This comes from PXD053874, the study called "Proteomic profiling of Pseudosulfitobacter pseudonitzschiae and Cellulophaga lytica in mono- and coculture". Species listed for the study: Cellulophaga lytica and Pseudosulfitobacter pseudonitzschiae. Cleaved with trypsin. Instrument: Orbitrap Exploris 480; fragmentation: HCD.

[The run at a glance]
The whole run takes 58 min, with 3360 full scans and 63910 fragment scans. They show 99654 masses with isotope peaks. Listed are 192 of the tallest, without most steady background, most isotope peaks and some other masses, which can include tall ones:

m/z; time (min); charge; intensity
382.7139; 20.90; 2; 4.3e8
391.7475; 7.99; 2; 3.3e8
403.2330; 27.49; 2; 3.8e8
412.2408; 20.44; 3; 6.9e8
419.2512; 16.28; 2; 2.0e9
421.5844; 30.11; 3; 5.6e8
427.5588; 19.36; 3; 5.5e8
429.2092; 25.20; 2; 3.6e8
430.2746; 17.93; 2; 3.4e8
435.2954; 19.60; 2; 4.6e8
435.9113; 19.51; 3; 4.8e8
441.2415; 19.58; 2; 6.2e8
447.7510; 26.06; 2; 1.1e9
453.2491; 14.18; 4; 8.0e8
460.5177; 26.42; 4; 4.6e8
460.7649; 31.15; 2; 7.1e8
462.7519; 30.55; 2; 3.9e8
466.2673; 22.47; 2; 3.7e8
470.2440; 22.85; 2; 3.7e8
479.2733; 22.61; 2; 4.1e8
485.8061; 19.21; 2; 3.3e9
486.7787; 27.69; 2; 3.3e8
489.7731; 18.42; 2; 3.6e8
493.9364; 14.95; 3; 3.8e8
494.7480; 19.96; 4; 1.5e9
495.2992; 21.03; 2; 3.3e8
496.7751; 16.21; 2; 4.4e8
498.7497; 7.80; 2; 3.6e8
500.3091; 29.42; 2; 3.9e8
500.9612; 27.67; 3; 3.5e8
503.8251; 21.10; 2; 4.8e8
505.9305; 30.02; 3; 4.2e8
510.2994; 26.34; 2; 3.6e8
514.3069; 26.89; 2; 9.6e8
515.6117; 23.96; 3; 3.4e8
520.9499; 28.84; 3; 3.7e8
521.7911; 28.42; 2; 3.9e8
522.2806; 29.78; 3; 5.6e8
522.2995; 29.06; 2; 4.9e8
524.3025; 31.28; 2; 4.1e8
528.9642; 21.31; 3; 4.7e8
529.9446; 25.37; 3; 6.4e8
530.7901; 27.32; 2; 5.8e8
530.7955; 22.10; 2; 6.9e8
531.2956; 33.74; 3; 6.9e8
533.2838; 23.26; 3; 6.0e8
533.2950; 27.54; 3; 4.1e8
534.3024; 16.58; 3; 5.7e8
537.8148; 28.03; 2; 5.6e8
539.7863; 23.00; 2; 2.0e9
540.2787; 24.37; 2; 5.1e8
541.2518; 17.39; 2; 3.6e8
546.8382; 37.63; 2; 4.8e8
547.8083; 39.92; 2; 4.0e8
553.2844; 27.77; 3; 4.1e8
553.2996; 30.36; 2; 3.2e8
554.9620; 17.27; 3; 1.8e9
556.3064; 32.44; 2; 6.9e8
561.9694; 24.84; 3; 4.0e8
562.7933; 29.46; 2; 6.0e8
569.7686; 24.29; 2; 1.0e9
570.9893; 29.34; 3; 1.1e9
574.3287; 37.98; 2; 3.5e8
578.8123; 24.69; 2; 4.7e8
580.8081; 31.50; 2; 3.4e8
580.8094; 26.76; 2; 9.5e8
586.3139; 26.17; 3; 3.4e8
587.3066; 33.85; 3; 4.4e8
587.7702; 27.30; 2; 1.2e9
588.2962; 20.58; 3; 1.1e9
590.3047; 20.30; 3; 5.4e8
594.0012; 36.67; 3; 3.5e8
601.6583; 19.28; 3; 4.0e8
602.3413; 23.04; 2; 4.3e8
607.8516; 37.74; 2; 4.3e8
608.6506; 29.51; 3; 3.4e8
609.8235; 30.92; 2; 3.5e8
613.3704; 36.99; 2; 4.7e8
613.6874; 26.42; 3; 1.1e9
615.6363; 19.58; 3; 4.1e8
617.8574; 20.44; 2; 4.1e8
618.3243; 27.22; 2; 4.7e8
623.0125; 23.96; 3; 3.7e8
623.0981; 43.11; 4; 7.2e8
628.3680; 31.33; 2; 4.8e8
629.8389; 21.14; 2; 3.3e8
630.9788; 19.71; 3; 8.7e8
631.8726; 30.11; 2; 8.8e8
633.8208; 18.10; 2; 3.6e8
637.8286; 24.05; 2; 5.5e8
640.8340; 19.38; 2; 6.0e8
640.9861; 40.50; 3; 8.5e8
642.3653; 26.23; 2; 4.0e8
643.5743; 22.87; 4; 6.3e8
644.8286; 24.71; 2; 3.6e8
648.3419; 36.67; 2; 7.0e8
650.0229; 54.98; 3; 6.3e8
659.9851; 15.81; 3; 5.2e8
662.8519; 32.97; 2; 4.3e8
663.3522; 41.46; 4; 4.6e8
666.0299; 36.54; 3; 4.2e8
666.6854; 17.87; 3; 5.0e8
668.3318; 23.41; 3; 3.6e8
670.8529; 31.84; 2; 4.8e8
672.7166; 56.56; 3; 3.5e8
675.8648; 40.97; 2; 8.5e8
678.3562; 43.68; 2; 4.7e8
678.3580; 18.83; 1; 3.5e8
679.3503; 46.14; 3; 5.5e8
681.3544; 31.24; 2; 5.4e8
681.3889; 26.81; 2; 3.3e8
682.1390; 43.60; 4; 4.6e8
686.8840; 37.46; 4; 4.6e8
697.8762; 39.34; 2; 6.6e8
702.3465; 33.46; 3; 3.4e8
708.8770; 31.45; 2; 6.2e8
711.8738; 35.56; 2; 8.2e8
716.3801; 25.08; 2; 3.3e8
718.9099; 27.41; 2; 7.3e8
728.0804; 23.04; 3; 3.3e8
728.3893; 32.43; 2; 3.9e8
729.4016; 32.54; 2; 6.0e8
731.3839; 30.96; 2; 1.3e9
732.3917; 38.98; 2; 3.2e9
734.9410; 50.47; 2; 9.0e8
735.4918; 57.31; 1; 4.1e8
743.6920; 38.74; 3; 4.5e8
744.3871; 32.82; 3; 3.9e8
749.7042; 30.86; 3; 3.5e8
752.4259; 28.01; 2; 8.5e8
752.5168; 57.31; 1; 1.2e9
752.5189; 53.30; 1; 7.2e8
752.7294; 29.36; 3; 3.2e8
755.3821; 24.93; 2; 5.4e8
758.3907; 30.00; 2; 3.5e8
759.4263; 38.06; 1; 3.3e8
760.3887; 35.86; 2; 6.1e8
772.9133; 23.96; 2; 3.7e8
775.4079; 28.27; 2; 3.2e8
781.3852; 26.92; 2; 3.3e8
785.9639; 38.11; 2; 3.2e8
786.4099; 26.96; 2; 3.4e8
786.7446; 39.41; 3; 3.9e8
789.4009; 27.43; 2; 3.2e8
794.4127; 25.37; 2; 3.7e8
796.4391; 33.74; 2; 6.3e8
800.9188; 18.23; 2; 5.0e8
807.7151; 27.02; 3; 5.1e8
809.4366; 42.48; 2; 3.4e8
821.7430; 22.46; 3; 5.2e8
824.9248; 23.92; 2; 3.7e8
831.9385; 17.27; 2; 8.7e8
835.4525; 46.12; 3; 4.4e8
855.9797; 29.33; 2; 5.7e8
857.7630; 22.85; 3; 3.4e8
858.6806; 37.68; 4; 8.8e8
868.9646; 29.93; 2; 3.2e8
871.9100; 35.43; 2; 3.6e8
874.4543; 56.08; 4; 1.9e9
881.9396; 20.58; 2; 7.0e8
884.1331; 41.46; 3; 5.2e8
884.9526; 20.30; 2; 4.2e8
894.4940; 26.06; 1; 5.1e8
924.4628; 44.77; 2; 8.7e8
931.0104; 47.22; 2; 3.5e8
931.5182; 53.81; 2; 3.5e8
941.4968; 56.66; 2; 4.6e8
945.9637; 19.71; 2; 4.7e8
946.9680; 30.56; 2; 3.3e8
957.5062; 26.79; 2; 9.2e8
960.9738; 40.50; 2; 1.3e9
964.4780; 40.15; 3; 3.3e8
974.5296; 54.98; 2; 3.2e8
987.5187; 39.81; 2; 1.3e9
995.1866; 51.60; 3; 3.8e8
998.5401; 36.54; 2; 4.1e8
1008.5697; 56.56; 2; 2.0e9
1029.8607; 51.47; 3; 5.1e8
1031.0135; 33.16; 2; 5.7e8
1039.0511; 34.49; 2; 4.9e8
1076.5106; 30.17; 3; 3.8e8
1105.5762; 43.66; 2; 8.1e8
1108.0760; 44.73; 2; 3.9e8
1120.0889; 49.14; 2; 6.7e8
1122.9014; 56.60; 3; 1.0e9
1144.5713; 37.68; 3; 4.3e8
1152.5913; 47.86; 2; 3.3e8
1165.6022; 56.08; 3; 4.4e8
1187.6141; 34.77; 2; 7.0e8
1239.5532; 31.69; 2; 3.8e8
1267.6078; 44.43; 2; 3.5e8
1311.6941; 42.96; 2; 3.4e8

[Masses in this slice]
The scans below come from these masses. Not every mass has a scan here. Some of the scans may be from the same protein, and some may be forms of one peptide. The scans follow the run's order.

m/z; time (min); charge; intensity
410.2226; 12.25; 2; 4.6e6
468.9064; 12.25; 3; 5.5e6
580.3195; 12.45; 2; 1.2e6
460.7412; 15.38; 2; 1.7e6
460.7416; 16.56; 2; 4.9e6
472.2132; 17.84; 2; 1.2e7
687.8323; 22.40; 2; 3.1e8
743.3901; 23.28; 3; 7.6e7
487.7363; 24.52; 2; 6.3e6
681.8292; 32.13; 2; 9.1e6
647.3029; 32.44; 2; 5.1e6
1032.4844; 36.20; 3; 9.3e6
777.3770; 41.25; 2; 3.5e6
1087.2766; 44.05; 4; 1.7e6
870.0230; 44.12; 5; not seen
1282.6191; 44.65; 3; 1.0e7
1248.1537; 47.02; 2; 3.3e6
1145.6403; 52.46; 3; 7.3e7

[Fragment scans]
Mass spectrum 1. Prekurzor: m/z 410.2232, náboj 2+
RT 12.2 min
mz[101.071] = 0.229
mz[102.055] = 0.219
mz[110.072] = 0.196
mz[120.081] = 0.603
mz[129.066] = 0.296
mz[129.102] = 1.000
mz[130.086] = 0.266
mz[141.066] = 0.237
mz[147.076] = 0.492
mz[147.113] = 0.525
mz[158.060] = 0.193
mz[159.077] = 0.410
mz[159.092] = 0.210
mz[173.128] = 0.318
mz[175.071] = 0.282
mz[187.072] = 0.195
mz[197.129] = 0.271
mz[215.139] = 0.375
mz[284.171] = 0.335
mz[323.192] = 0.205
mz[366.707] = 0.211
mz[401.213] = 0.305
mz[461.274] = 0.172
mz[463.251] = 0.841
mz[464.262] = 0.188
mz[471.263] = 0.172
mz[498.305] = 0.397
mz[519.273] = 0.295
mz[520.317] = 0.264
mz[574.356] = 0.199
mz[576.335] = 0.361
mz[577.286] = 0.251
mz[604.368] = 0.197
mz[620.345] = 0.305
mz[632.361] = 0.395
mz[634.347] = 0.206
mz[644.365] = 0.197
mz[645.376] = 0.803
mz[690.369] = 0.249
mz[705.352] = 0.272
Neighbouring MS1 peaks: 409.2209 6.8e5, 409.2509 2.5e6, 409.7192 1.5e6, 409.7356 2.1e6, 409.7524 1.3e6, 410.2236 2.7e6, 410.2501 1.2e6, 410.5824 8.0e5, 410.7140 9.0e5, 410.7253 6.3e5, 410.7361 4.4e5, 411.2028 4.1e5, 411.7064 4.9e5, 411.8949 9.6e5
Match: SSFTIHK (99%)
Ions assigned: 110.072: H immonium, 120.081: F immonium, 129.102: y1-18, 130.086: y1-17, 147.076: a2, 147.113: y1, 175.071: b2, 284.171: y2, 323.192: y5^2, 366.707: y6^2, 401.213: prec-18^2, 498.305: y4, 645.376: y5

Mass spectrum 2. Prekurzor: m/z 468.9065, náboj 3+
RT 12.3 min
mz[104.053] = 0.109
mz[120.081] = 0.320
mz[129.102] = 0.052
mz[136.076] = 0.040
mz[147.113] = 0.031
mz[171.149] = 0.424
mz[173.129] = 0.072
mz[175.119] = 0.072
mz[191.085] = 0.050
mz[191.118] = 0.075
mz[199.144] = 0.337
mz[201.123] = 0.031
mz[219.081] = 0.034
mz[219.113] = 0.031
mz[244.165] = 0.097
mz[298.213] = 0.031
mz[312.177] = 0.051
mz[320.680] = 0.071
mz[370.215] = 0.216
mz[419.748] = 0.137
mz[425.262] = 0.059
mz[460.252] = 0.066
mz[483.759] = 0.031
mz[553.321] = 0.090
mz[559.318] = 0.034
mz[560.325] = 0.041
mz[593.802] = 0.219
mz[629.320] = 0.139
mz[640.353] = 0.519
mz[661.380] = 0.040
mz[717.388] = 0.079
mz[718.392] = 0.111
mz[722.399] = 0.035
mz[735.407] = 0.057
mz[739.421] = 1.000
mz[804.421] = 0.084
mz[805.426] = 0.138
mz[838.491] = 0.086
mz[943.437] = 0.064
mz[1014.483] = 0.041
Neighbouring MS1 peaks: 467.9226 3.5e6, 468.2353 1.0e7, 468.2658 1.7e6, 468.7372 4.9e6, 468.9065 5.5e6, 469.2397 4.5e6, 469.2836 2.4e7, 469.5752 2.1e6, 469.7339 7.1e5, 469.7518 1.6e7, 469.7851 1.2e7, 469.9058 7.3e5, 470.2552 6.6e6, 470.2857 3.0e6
Match: FAGYTVDRNHPK (99%)
Ions assigned: 120.081: F immonium, 129.102: y1-18, 136.076: Y immonium, 147.113: y1, 191.118: y3^2, 219.113: b2, 244.165: y2, 483.759: y8^2, 593.802: y10^2, 629.320: y11^2
Probable co-eluting peptide: VVVSQLHR (2+), giving 175.119: y1, 199.144: b2, 298.213: b3, 312.177: y2, 425.262: y3, 553.321: y4, 640.353: y5, 739.421: y6, 838.491: y7

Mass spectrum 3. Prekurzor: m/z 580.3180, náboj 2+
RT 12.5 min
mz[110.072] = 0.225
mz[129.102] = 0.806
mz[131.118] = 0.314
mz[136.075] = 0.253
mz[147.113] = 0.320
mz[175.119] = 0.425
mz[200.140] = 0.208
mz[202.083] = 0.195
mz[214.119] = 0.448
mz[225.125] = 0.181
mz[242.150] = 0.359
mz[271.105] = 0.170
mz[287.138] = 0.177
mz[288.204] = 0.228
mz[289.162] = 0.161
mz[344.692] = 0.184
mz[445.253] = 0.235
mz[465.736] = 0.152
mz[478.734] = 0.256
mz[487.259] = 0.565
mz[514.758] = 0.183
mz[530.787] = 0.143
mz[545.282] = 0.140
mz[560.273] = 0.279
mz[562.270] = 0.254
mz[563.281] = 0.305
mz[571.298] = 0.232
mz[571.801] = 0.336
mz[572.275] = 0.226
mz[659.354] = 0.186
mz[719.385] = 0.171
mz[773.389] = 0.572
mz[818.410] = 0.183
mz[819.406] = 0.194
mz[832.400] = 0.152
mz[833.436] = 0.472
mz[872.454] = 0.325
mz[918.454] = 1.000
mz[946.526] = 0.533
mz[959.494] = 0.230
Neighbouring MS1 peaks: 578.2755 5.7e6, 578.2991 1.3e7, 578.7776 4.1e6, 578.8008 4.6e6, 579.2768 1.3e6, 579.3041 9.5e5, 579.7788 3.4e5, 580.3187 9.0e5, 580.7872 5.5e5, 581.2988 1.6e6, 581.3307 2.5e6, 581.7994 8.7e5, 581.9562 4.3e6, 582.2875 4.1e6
Match: VNLNSDEIKK (85%)
Ions assigned: 129.102: y1-18, 147.113: y1, 214.119: b2, 530.787: y9^2, 571.801: prec-17^2, 833.436: y7, 946.526: y8

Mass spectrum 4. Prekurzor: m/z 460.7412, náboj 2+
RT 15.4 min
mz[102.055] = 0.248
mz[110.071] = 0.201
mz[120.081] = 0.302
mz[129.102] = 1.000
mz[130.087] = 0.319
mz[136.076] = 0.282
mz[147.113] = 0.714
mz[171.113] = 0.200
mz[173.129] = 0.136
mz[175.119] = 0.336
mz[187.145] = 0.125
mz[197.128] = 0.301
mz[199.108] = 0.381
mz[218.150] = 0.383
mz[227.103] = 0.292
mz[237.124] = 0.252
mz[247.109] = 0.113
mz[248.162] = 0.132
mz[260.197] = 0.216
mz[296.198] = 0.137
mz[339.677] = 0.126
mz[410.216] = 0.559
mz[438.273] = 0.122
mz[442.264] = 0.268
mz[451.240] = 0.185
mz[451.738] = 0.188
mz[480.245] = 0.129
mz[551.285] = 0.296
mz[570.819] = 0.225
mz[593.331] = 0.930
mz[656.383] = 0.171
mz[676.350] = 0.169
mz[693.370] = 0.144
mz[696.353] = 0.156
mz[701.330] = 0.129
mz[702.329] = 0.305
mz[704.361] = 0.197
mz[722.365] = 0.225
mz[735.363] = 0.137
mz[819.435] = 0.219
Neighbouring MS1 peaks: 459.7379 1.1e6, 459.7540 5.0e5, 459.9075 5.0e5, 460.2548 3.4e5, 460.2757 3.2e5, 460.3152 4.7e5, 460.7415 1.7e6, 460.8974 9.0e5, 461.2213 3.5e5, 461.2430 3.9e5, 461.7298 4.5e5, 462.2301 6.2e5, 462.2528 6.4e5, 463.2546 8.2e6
Match: TPEPTFTK (99%)
Ions assigned: 102.055: E immonium, 120.081: F immonium, 129.102: y1-18, 130.087: y1-17, 147.113: y1, 171.113: a2, 199.108: b2, 248.162: y2, 410.216: y7^2, 451.738: prec-18^2, 593.331: y5, 704.361: y6-18, 722.365: y6, 819.435: y7

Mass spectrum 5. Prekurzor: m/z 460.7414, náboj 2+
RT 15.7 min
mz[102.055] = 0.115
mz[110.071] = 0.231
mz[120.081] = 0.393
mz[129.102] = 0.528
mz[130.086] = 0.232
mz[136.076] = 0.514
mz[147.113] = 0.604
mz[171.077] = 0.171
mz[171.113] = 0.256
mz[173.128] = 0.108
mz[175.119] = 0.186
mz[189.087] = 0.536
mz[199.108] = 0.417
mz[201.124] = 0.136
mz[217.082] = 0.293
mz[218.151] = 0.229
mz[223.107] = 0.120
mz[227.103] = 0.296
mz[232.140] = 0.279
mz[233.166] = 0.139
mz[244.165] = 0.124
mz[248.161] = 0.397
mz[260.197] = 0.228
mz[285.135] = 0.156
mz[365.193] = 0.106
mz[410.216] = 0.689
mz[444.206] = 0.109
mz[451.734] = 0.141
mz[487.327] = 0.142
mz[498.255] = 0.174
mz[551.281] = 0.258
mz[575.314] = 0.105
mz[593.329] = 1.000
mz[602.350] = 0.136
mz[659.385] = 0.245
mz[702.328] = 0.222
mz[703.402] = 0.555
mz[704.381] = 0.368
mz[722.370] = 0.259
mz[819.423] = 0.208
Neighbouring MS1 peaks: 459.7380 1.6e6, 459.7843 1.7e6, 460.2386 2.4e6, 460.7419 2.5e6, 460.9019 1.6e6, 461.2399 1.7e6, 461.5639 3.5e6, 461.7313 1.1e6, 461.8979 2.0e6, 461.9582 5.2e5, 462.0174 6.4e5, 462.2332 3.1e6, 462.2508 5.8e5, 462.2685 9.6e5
Same precursor as scan 4 and at about the same time. The peaks in common include scan 4's b2, y1, y2, y5, y6, y7 and y7^2.
Match: TPEPTFTK (99%)
Ions assigned: 102.055: E immonium, 120.081: F immonium, 129.102: y1-18, 130.086: y1-17, 147.113: y1, 171.113: a2, 199.108: b2, 227.103: internal-PE, 248.161: y2, 410.216: y7^2, 451.734: prec-18^2, 575.314: y5-18, 593.329: y5, 722.370: y6, 819.423: y7

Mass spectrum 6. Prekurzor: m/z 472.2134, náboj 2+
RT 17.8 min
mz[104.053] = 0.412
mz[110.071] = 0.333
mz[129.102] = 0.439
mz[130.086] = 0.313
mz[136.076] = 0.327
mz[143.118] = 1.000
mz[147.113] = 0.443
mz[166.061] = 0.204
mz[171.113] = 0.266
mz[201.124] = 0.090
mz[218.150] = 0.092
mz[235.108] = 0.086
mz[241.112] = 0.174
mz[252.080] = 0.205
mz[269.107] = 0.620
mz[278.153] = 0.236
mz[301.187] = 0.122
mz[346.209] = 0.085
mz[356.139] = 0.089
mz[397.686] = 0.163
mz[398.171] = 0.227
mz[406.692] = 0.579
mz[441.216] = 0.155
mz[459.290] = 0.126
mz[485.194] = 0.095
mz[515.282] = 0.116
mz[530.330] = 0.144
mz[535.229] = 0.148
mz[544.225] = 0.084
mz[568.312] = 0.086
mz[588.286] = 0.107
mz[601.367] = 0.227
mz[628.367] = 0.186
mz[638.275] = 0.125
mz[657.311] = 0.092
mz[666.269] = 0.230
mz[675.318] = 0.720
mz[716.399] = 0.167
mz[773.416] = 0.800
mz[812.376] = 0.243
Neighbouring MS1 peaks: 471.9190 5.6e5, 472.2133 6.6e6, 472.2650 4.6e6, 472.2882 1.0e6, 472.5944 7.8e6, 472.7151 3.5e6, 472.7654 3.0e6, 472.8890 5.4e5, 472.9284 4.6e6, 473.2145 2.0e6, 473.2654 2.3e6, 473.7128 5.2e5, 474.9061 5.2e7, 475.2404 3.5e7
Match: MHSFYMK (99%)
Ions assigned: 104.053: M immonium, 110.071: H immonium, 129.102: y1-18, 130.086: y1-17, 136.076: Y immonium, 147.113: y1, 235.108: internal-SF, 241.112: a2, 269.107: b2, 278.153: y2, 356.139: b3, 397.686: y6-18^2, 398.171: internal-SFY, 406.692: y6^2, 441.216: y3, 485.194: b4-18, 535.229: internal-HSFY, 588.286: y4, 638.275: a5, 657.311: y5-18, 666.269: b5, 675.318: y5, 812.376: y6

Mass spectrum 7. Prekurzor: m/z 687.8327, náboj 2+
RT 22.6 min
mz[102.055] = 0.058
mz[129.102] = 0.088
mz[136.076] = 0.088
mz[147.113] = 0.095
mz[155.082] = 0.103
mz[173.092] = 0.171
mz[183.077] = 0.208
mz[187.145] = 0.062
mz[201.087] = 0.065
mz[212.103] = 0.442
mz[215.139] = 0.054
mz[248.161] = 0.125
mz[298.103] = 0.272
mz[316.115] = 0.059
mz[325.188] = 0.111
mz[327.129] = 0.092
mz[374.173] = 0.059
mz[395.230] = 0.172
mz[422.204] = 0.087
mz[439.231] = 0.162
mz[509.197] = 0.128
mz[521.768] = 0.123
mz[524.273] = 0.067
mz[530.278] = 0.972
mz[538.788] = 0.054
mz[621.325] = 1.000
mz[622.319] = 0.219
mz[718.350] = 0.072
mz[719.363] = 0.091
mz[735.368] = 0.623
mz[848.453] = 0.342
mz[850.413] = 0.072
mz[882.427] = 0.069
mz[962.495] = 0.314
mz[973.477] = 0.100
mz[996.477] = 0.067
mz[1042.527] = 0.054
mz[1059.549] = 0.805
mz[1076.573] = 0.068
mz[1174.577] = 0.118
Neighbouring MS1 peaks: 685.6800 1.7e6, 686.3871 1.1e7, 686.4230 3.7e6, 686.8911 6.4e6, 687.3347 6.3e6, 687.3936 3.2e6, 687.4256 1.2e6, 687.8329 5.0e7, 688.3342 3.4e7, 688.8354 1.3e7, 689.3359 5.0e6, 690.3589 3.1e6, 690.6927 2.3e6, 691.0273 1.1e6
Match: ITYNYTADVDAK via the M+1 peak (80%)
Ions assigned: 129.102: y1-18, 136.076: Y immonium, 147.113: y1, 187.145: a2, 215.139: b2, 719.363: y7, 882.427: y8, 996.477: y9

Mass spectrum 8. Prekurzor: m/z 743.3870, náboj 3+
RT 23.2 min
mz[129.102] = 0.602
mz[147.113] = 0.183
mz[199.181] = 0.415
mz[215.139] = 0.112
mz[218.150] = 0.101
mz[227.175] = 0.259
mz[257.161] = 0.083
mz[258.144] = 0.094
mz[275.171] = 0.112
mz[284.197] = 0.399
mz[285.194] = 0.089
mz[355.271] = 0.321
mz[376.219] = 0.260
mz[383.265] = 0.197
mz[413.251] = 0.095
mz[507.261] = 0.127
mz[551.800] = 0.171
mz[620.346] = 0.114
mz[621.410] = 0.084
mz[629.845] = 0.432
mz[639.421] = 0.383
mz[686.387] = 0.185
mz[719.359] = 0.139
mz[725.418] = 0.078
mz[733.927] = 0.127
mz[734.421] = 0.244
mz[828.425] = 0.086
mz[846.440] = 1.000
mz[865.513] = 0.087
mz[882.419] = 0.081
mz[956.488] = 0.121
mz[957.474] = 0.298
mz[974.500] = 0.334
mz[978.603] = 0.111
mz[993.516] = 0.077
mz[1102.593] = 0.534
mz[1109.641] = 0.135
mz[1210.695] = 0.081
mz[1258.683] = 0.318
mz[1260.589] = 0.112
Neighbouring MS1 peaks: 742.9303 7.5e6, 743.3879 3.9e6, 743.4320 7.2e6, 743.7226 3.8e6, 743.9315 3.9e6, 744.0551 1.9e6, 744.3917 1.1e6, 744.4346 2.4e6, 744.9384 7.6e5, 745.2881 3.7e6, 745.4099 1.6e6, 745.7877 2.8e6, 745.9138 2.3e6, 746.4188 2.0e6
Match: IEKLENKITYNYTADVDAK (90%)
Ions assigned: 129.102: y1-18, 147.113: y1, 215.139: a2, 218.150: y2, 719.359: y7, 882.419: y8, 993.516: y17^2, 1260.589: y11
Probable co-eluting peptide: LIGVKQPELMTQK (2+), giving 227.175: b2, 275.171: y2, 284.197: b3, 376.219: y3, 383.265: b4, 507.261: y4, 620.346: y5, 639.421: b6, 846.440: y7, 865.513: b8, 974.500: y8, 978.603: b9, 1102.593: y9, 1109.641: b10, 1210.695: b11, 1258.683: y11

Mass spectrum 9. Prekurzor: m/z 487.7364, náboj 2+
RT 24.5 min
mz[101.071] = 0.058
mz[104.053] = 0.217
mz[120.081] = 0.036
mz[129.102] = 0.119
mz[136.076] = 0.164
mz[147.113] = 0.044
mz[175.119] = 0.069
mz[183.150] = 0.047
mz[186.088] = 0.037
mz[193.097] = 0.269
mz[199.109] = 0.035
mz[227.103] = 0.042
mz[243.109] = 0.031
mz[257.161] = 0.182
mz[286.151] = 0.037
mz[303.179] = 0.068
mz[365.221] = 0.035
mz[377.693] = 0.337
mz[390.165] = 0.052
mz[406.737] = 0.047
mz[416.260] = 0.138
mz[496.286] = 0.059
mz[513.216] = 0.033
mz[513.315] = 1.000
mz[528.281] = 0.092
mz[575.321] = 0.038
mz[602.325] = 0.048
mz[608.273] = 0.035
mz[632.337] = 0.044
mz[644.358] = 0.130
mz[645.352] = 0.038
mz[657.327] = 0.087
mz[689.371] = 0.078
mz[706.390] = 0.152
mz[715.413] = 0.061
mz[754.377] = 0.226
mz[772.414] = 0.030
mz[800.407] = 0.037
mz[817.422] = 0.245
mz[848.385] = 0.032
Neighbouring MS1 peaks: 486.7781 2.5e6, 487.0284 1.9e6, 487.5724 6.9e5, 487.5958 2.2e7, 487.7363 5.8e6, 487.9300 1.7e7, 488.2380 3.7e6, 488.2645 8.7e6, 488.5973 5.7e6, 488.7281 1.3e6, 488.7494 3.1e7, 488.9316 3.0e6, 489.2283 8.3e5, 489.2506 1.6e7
Match: GYPEYFAK (99%)
Ions assigned: 120.081: F immonium, 129.102: y1-18, 136.076: Y immonium, 147.113: y1, 193.097: a2, 365.221: y3, 377.693: y6^2, 390.165: internal-YPE, 528.281: y4, 608.273: internal-PEYFA, 657.327: y5, 754.377: y6
Probable co-eluting peptide: KIGFEGGQMPLQR (3+), giving 175.119: y1, 303.179: y2, 416.260: y3, 513.315: y4, 575.321: b5, 632.337: b6, 644.358: y5, 772.414: y6, 817.422: b8

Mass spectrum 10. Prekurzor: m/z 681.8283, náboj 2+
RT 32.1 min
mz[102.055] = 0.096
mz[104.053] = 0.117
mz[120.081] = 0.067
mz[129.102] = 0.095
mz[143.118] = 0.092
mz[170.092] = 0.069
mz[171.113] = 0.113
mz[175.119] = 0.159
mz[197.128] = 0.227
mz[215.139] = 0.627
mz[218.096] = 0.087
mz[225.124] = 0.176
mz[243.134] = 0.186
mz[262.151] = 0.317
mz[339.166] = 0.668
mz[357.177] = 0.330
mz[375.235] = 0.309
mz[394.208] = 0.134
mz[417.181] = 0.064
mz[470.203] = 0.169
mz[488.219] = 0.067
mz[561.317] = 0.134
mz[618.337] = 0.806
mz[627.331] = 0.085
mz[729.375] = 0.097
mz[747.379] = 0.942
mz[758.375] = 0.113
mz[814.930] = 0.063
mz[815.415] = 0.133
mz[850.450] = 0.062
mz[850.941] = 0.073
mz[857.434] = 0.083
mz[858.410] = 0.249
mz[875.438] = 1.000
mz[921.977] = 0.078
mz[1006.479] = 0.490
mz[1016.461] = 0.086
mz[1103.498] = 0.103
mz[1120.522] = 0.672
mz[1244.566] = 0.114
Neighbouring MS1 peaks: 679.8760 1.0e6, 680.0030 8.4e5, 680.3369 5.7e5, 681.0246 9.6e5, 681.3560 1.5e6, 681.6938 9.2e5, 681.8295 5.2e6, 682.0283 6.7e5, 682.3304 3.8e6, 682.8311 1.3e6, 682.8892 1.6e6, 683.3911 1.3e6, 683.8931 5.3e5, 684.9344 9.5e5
Match: ELNMQEGWLSR (99%)
Ions assigned: 102.055: a1, 104.053: M immonium, 175.119: y1, 215.139: a2, 225.124: b2-18, 243.134: b2, 262.151: y2, 339.166: b3-18, 357.177: b3, 375.235: y3, 470.203: b4-18, 488.219: b4, 561.317: y4, 618.337: y5, 729.375: y6-18, 747.379: y6, 857.434: y7-18, 858.410: y7-17, 875.438: y7, 1006.479: y8, 1103.498: y9-17, 1120.522: y9

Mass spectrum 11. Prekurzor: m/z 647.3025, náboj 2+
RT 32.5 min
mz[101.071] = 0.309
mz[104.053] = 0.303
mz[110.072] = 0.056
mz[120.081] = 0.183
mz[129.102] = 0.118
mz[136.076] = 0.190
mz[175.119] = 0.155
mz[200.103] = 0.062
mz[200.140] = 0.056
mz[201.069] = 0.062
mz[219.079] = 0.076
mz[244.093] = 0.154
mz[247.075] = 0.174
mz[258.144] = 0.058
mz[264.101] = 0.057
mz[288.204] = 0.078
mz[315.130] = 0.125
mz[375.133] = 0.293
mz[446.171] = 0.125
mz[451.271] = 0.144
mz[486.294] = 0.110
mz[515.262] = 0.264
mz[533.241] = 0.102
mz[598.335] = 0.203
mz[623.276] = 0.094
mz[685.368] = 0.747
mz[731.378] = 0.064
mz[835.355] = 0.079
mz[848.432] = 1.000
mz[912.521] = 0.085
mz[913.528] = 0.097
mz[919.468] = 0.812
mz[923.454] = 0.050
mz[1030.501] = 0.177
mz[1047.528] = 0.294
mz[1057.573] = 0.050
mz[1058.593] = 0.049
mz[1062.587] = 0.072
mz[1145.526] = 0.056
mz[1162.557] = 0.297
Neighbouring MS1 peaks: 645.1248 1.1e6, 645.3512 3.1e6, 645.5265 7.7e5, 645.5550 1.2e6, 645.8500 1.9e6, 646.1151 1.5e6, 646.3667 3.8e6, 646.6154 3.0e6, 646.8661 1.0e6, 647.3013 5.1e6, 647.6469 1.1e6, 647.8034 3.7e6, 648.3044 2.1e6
Match: MDQAYSFYLR (99%)
Ions assigned: 101.071: Q immonium, 104.053: M immonium, 120.081: F immonium, 136.076: Y immonium, 175.119: y1, 200.103: internal-QA, 219.079: a2, 244.093: internal-DQ, 247.075: b2, 288.204: y2, 315.130: internal-DQA, 375.133: b3, 446.171: b4, 451.271: y3, 515.262: y8-18^2, 598.335: y4, 685.368: y5, 848.432: y6, 919.468: y7, 1030.501: y8-17, 1047.528: y8, 1145.526: y9-17, 1162.557: y9

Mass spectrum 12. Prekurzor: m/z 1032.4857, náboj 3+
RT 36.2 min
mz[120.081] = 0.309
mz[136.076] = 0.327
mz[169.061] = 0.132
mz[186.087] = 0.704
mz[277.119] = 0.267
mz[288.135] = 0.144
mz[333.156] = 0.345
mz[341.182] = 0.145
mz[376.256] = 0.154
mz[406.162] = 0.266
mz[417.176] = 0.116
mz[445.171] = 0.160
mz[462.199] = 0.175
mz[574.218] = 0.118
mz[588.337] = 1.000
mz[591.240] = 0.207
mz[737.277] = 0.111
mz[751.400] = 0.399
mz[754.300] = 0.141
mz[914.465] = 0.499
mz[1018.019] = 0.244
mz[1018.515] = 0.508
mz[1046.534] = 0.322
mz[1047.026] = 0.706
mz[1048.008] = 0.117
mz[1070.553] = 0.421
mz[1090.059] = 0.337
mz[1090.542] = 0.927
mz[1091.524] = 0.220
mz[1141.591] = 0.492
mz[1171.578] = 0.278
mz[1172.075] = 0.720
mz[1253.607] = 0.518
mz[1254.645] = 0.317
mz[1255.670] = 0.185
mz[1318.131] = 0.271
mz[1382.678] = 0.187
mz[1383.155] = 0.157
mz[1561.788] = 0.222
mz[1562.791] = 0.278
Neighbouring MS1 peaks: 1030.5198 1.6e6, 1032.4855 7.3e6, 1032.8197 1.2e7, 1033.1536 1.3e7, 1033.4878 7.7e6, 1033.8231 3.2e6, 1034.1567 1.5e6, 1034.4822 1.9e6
Match: ANFEEYYSGPTFQGSYIAGVYYPDKTK (99%)
Ions assigned: 120.081: F immonium, 136.076: Y immonium, 169.061: b2-17, 186.087: b2, 277.119: internal-FE, 333.156: b3, 341.182: internal-PDK, 376.256: y3, 406.162: internal-FEE, 445.171: b4-17, 462.199: b4, 574.218: b5-17, 588.337: y5, 591.240: b5, 737.277: b6-17, 751.400: y6, 754.300: b6, 914.465: y7, 1018.019: y18^2, 1018.515: y18^2 isotope, 1046.534: y19^2, 1047.026: y19^2 isotope, 1070.553: y9, 1141.591: y10, 1171.578: y21^2, 1172.075: y21^2 isotope, 1561.788: y14, 1562.791: y14 isotope

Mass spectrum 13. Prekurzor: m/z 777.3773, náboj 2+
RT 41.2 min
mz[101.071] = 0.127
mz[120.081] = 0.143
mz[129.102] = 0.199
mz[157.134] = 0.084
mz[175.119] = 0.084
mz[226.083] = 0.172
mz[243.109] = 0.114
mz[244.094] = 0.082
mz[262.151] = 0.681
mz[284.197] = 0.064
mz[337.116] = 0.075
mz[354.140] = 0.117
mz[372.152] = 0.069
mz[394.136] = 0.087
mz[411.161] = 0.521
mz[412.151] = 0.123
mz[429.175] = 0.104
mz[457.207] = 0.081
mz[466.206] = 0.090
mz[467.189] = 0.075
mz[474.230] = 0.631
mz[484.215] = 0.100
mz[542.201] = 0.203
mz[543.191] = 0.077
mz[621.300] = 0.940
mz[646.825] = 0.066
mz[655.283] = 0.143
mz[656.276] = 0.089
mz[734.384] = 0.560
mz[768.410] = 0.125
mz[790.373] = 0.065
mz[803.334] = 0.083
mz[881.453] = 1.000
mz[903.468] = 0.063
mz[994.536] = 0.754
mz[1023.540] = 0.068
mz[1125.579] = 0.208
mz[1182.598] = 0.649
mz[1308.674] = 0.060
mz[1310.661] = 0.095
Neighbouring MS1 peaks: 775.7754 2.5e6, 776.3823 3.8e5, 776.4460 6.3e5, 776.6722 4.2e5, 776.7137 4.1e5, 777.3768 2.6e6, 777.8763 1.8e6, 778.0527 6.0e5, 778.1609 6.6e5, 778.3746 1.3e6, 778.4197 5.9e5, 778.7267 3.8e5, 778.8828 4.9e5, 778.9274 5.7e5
Match: ENQGMLFIFPDSR (99%)
Ions assigned: 101.071: Q immonium, 120.081: F immonium, 175.119: y1, 226.083: b2-18, 243.109: internal-NQ, 244.094: b2, 262.151: y2, 354.140: b3-18, 372.152: b3, 411.161: b4-18, 412.151: b4-17, 429.175: b4, 457.207: y4-17, 474.230: y4, 542.201: b5-18, 543.191: b5-17, 621.300: y5, 646.825: y11-18^2, 655.283: b6-18, 656.276: b6-17, 734.384: y6, 803.334: b7-17, 881.453: y7, 994.536: y8, 1125.579: y9, 1182.598: y10, 1310.661: y11

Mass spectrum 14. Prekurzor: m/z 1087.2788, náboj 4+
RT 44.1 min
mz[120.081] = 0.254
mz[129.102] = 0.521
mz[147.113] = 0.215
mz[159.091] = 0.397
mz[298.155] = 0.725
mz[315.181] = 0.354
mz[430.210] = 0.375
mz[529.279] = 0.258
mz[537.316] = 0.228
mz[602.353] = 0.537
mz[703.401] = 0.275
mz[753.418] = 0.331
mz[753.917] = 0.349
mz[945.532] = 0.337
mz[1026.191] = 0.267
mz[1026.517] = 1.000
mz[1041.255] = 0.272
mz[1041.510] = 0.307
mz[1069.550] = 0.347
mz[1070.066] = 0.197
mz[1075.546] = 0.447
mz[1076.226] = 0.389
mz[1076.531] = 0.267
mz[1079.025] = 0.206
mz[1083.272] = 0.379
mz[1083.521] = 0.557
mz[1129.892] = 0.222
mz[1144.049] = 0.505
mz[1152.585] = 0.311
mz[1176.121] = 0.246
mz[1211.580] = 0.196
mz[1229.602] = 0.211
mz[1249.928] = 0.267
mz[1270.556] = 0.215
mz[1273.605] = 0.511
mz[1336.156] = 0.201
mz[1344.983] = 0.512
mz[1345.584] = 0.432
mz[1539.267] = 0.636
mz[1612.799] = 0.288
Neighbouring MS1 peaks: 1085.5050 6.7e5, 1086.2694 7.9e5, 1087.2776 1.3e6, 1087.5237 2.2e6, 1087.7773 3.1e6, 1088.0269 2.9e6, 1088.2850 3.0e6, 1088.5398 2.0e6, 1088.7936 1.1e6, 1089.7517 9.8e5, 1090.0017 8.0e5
Match: WKDVADNMYFPFSEEHNVFLQQDGFLDKELTPASSLK (90%)
Ions assigned: 120.081: F immonium, 129.102: y1-18, 147.113: y1, 159.091: W immonium, 298.155: b2-17, 315.181: b2, 430.210: b3, 529.279: b4, 537.316: y10^2, 602.353: y6, 703.401: y7, 753.418: y14^2, 753.917: y14^2 isotope, 945.532: y9, 1026.191: y27^3, 1270.556: b10

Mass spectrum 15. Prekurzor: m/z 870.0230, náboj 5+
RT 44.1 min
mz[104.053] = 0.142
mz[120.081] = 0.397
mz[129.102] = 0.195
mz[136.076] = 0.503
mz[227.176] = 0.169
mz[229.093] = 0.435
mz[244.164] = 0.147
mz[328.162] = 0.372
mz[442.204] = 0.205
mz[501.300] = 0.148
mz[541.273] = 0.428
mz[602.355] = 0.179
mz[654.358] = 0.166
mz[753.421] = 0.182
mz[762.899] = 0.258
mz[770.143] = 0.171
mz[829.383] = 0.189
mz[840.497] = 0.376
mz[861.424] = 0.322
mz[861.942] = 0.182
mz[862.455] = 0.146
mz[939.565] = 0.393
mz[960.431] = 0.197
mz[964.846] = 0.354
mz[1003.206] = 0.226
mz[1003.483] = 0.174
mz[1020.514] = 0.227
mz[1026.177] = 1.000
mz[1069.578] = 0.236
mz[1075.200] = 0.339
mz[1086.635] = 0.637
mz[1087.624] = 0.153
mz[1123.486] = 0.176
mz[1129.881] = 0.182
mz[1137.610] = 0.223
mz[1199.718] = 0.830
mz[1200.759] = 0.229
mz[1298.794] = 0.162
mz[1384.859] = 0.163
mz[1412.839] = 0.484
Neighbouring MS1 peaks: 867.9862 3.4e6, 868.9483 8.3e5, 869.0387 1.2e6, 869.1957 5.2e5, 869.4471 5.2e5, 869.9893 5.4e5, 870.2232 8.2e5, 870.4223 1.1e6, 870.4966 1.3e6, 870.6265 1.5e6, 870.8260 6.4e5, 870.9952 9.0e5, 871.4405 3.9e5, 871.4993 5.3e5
Same neutral mass as scan 14, at another charge and at about the same time. Recurring here: that scan's y6, y14^2 and y27^3.
Match: WKDVADNMYFPFSEEHNVFLQQDGFLDKELTPASSLK (60%)
Ions assigned: 104.053: M immonium, 120.081: F immonium, 129.102: y1-18, 136.076: Y immonium, 602.355: y6, 753.421: y14^2, 829.383: b7, 960.431: b8, 1026.177: y27^3, 1075.200: y28^3, 1123.486: b9
Probable co-eluting peptide: NNVNVLFVNLLQQPK (2+), giving 229.093: b2, 244.164: y2, 328.162: b3, 442.204: b4, 541.273: b5, 654.358: b6, 840.497: y7, 939.565: y8, 1086.635: y9, 1199.718: y10

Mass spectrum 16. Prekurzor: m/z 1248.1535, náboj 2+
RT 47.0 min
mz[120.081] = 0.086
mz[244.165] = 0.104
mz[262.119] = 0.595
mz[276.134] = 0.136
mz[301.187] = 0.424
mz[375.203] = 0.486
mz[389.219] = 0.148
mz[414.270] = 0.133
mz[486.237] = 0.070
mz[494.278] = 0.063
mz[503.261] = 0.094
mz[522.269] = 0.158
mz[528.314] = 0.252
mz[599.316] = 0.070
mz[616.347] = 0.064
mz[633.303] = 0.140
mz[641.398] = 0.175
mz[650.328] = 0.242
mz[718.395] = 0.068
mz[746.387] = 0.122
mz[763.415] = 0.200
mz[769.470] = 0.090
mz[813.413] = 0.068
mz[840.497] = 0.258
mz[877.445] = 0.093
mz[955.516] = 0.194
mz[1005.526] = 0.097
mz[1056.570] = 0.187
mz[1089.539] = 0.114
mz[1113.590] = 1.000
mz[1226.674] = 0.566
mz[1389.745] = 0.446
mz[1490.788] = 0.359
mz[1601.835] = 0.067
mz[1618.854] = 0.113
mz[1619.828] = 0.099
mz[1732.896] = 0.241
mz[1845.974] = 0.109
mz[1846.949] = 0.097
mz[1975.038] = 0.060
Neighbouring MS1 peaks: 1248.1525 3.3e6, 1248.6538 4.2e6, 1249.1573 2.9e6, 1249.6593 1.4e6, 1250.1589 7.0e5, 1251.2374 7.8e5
Match: FNIFQLNQTYLGTDAQLNIGPK (99%)
Ions assigned: 120.081: F immonium, 244.165: y2, 262.119: b2, 276.134: internal-FQ, 301.187: y3, 375.203: b3, 389.219: internal-IFQ, 414.270: y4, 494.278: a4, 503.261: internal-NIFQ, 522.269: b4, 528.314: y5, 633.303: b5-17, 641.398: y6, 650.328: b5, 746.387: b6-17, 763.415: b6, 840.497: y8, 877.445: b7, 955.516: y9, 1005.526: b8, 1056.570: y10, 1089.539: b9-17, 1113.590: y11, 1226.674: y12, 1389.745: y13, 1490.788: y14, 1601.835: y15-17, 1618.854: y15, 1732.896: y16, 1845.974: y17

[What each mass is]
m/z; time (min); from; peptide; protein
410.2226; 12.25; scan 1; SSFTIHK; Kojibiose phosphorylase (F0RHH6)
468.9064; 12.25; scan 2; FAGYTVDRNHPK; Kojibiose phosphorylase (F0RHH6)
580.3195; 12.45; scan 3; VNLNSDEIKK; Kojibiose phosphorylase (F0RHH6)
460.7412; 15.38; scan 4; TPEPTFTK; DUF192 domain-containing protein (F0RGC7)
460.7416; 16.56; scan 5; TPEPTFTK; DUF192 domain-containing protein (F0RGC7)
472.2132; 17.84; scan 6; MHSFYMK; DUF192 domain-containing protein (F0RGC7)
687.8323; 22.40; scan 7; ITYNYTADVDAK via the M+1 peak (uncertain); Kojibiose phosphorylase (F0RHH6), if the peptide is right
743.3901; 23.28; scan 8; IEKLENKITYNYTADVDAK; Kojibiose phosphorylase (F0RHH6)
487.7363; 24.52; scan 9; GYPEYFAK; Kojibiose phosphorylase (F0RHH6)
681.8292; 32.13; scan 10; ELNMQEGWLSR; Kojibiose phosphorylase (F0RHH6)
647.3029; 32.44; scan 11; MDQAYSFYLR; Kojibiose phosphorylase (F0RHH6)
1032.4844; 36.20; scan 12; ANFEEYYSGPTFQGSYIAGVYYPDKTK; Kojibiose phosphorylase (F0RHH6)
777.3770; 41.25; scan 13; ENQGMLFIFPDSR; DUF192 domain-containing protein (F0RGC7)
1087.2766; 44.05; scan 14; WKDVADNMYFPFSEEHNVFLQQDGFLDKELTPASSLK; Kojibiose phosphorylase (F0RHH6)
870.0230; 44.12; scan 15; WKDVADNMYFPFSEEHNVFLQQDGFLDKELTPASSLK (uncertain); Kojibiose phosphorylase (F0RHH6), if the peptide is right
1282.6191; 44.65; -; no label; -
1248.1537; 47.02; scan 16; FNIFQLNQTYLGTDAQLNIGPK; Kojibiose phosphorylase (F0RHH6)
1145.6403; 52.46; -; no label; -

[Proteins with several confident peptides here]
- Scans 1, 2, 3, 8, 9, 10, 11, 12, 14 and 16: 10 peptides of Kojibiose phosphorylase (Celly_2425, F0RHH6). These scans cover residues 41-67, 74-81, 113-123, 234-271, 324-345, 533-579 and 653-662 of its 767 residues. Scans 7 and 15 may belong here too.
- Scans 4, 5, 6 and 13: 3 peptides of DUF192 domain-containing protein (Celly_2298, F0RGC7). These scans cover residues 31-38 and 79-98 of its 163 residues.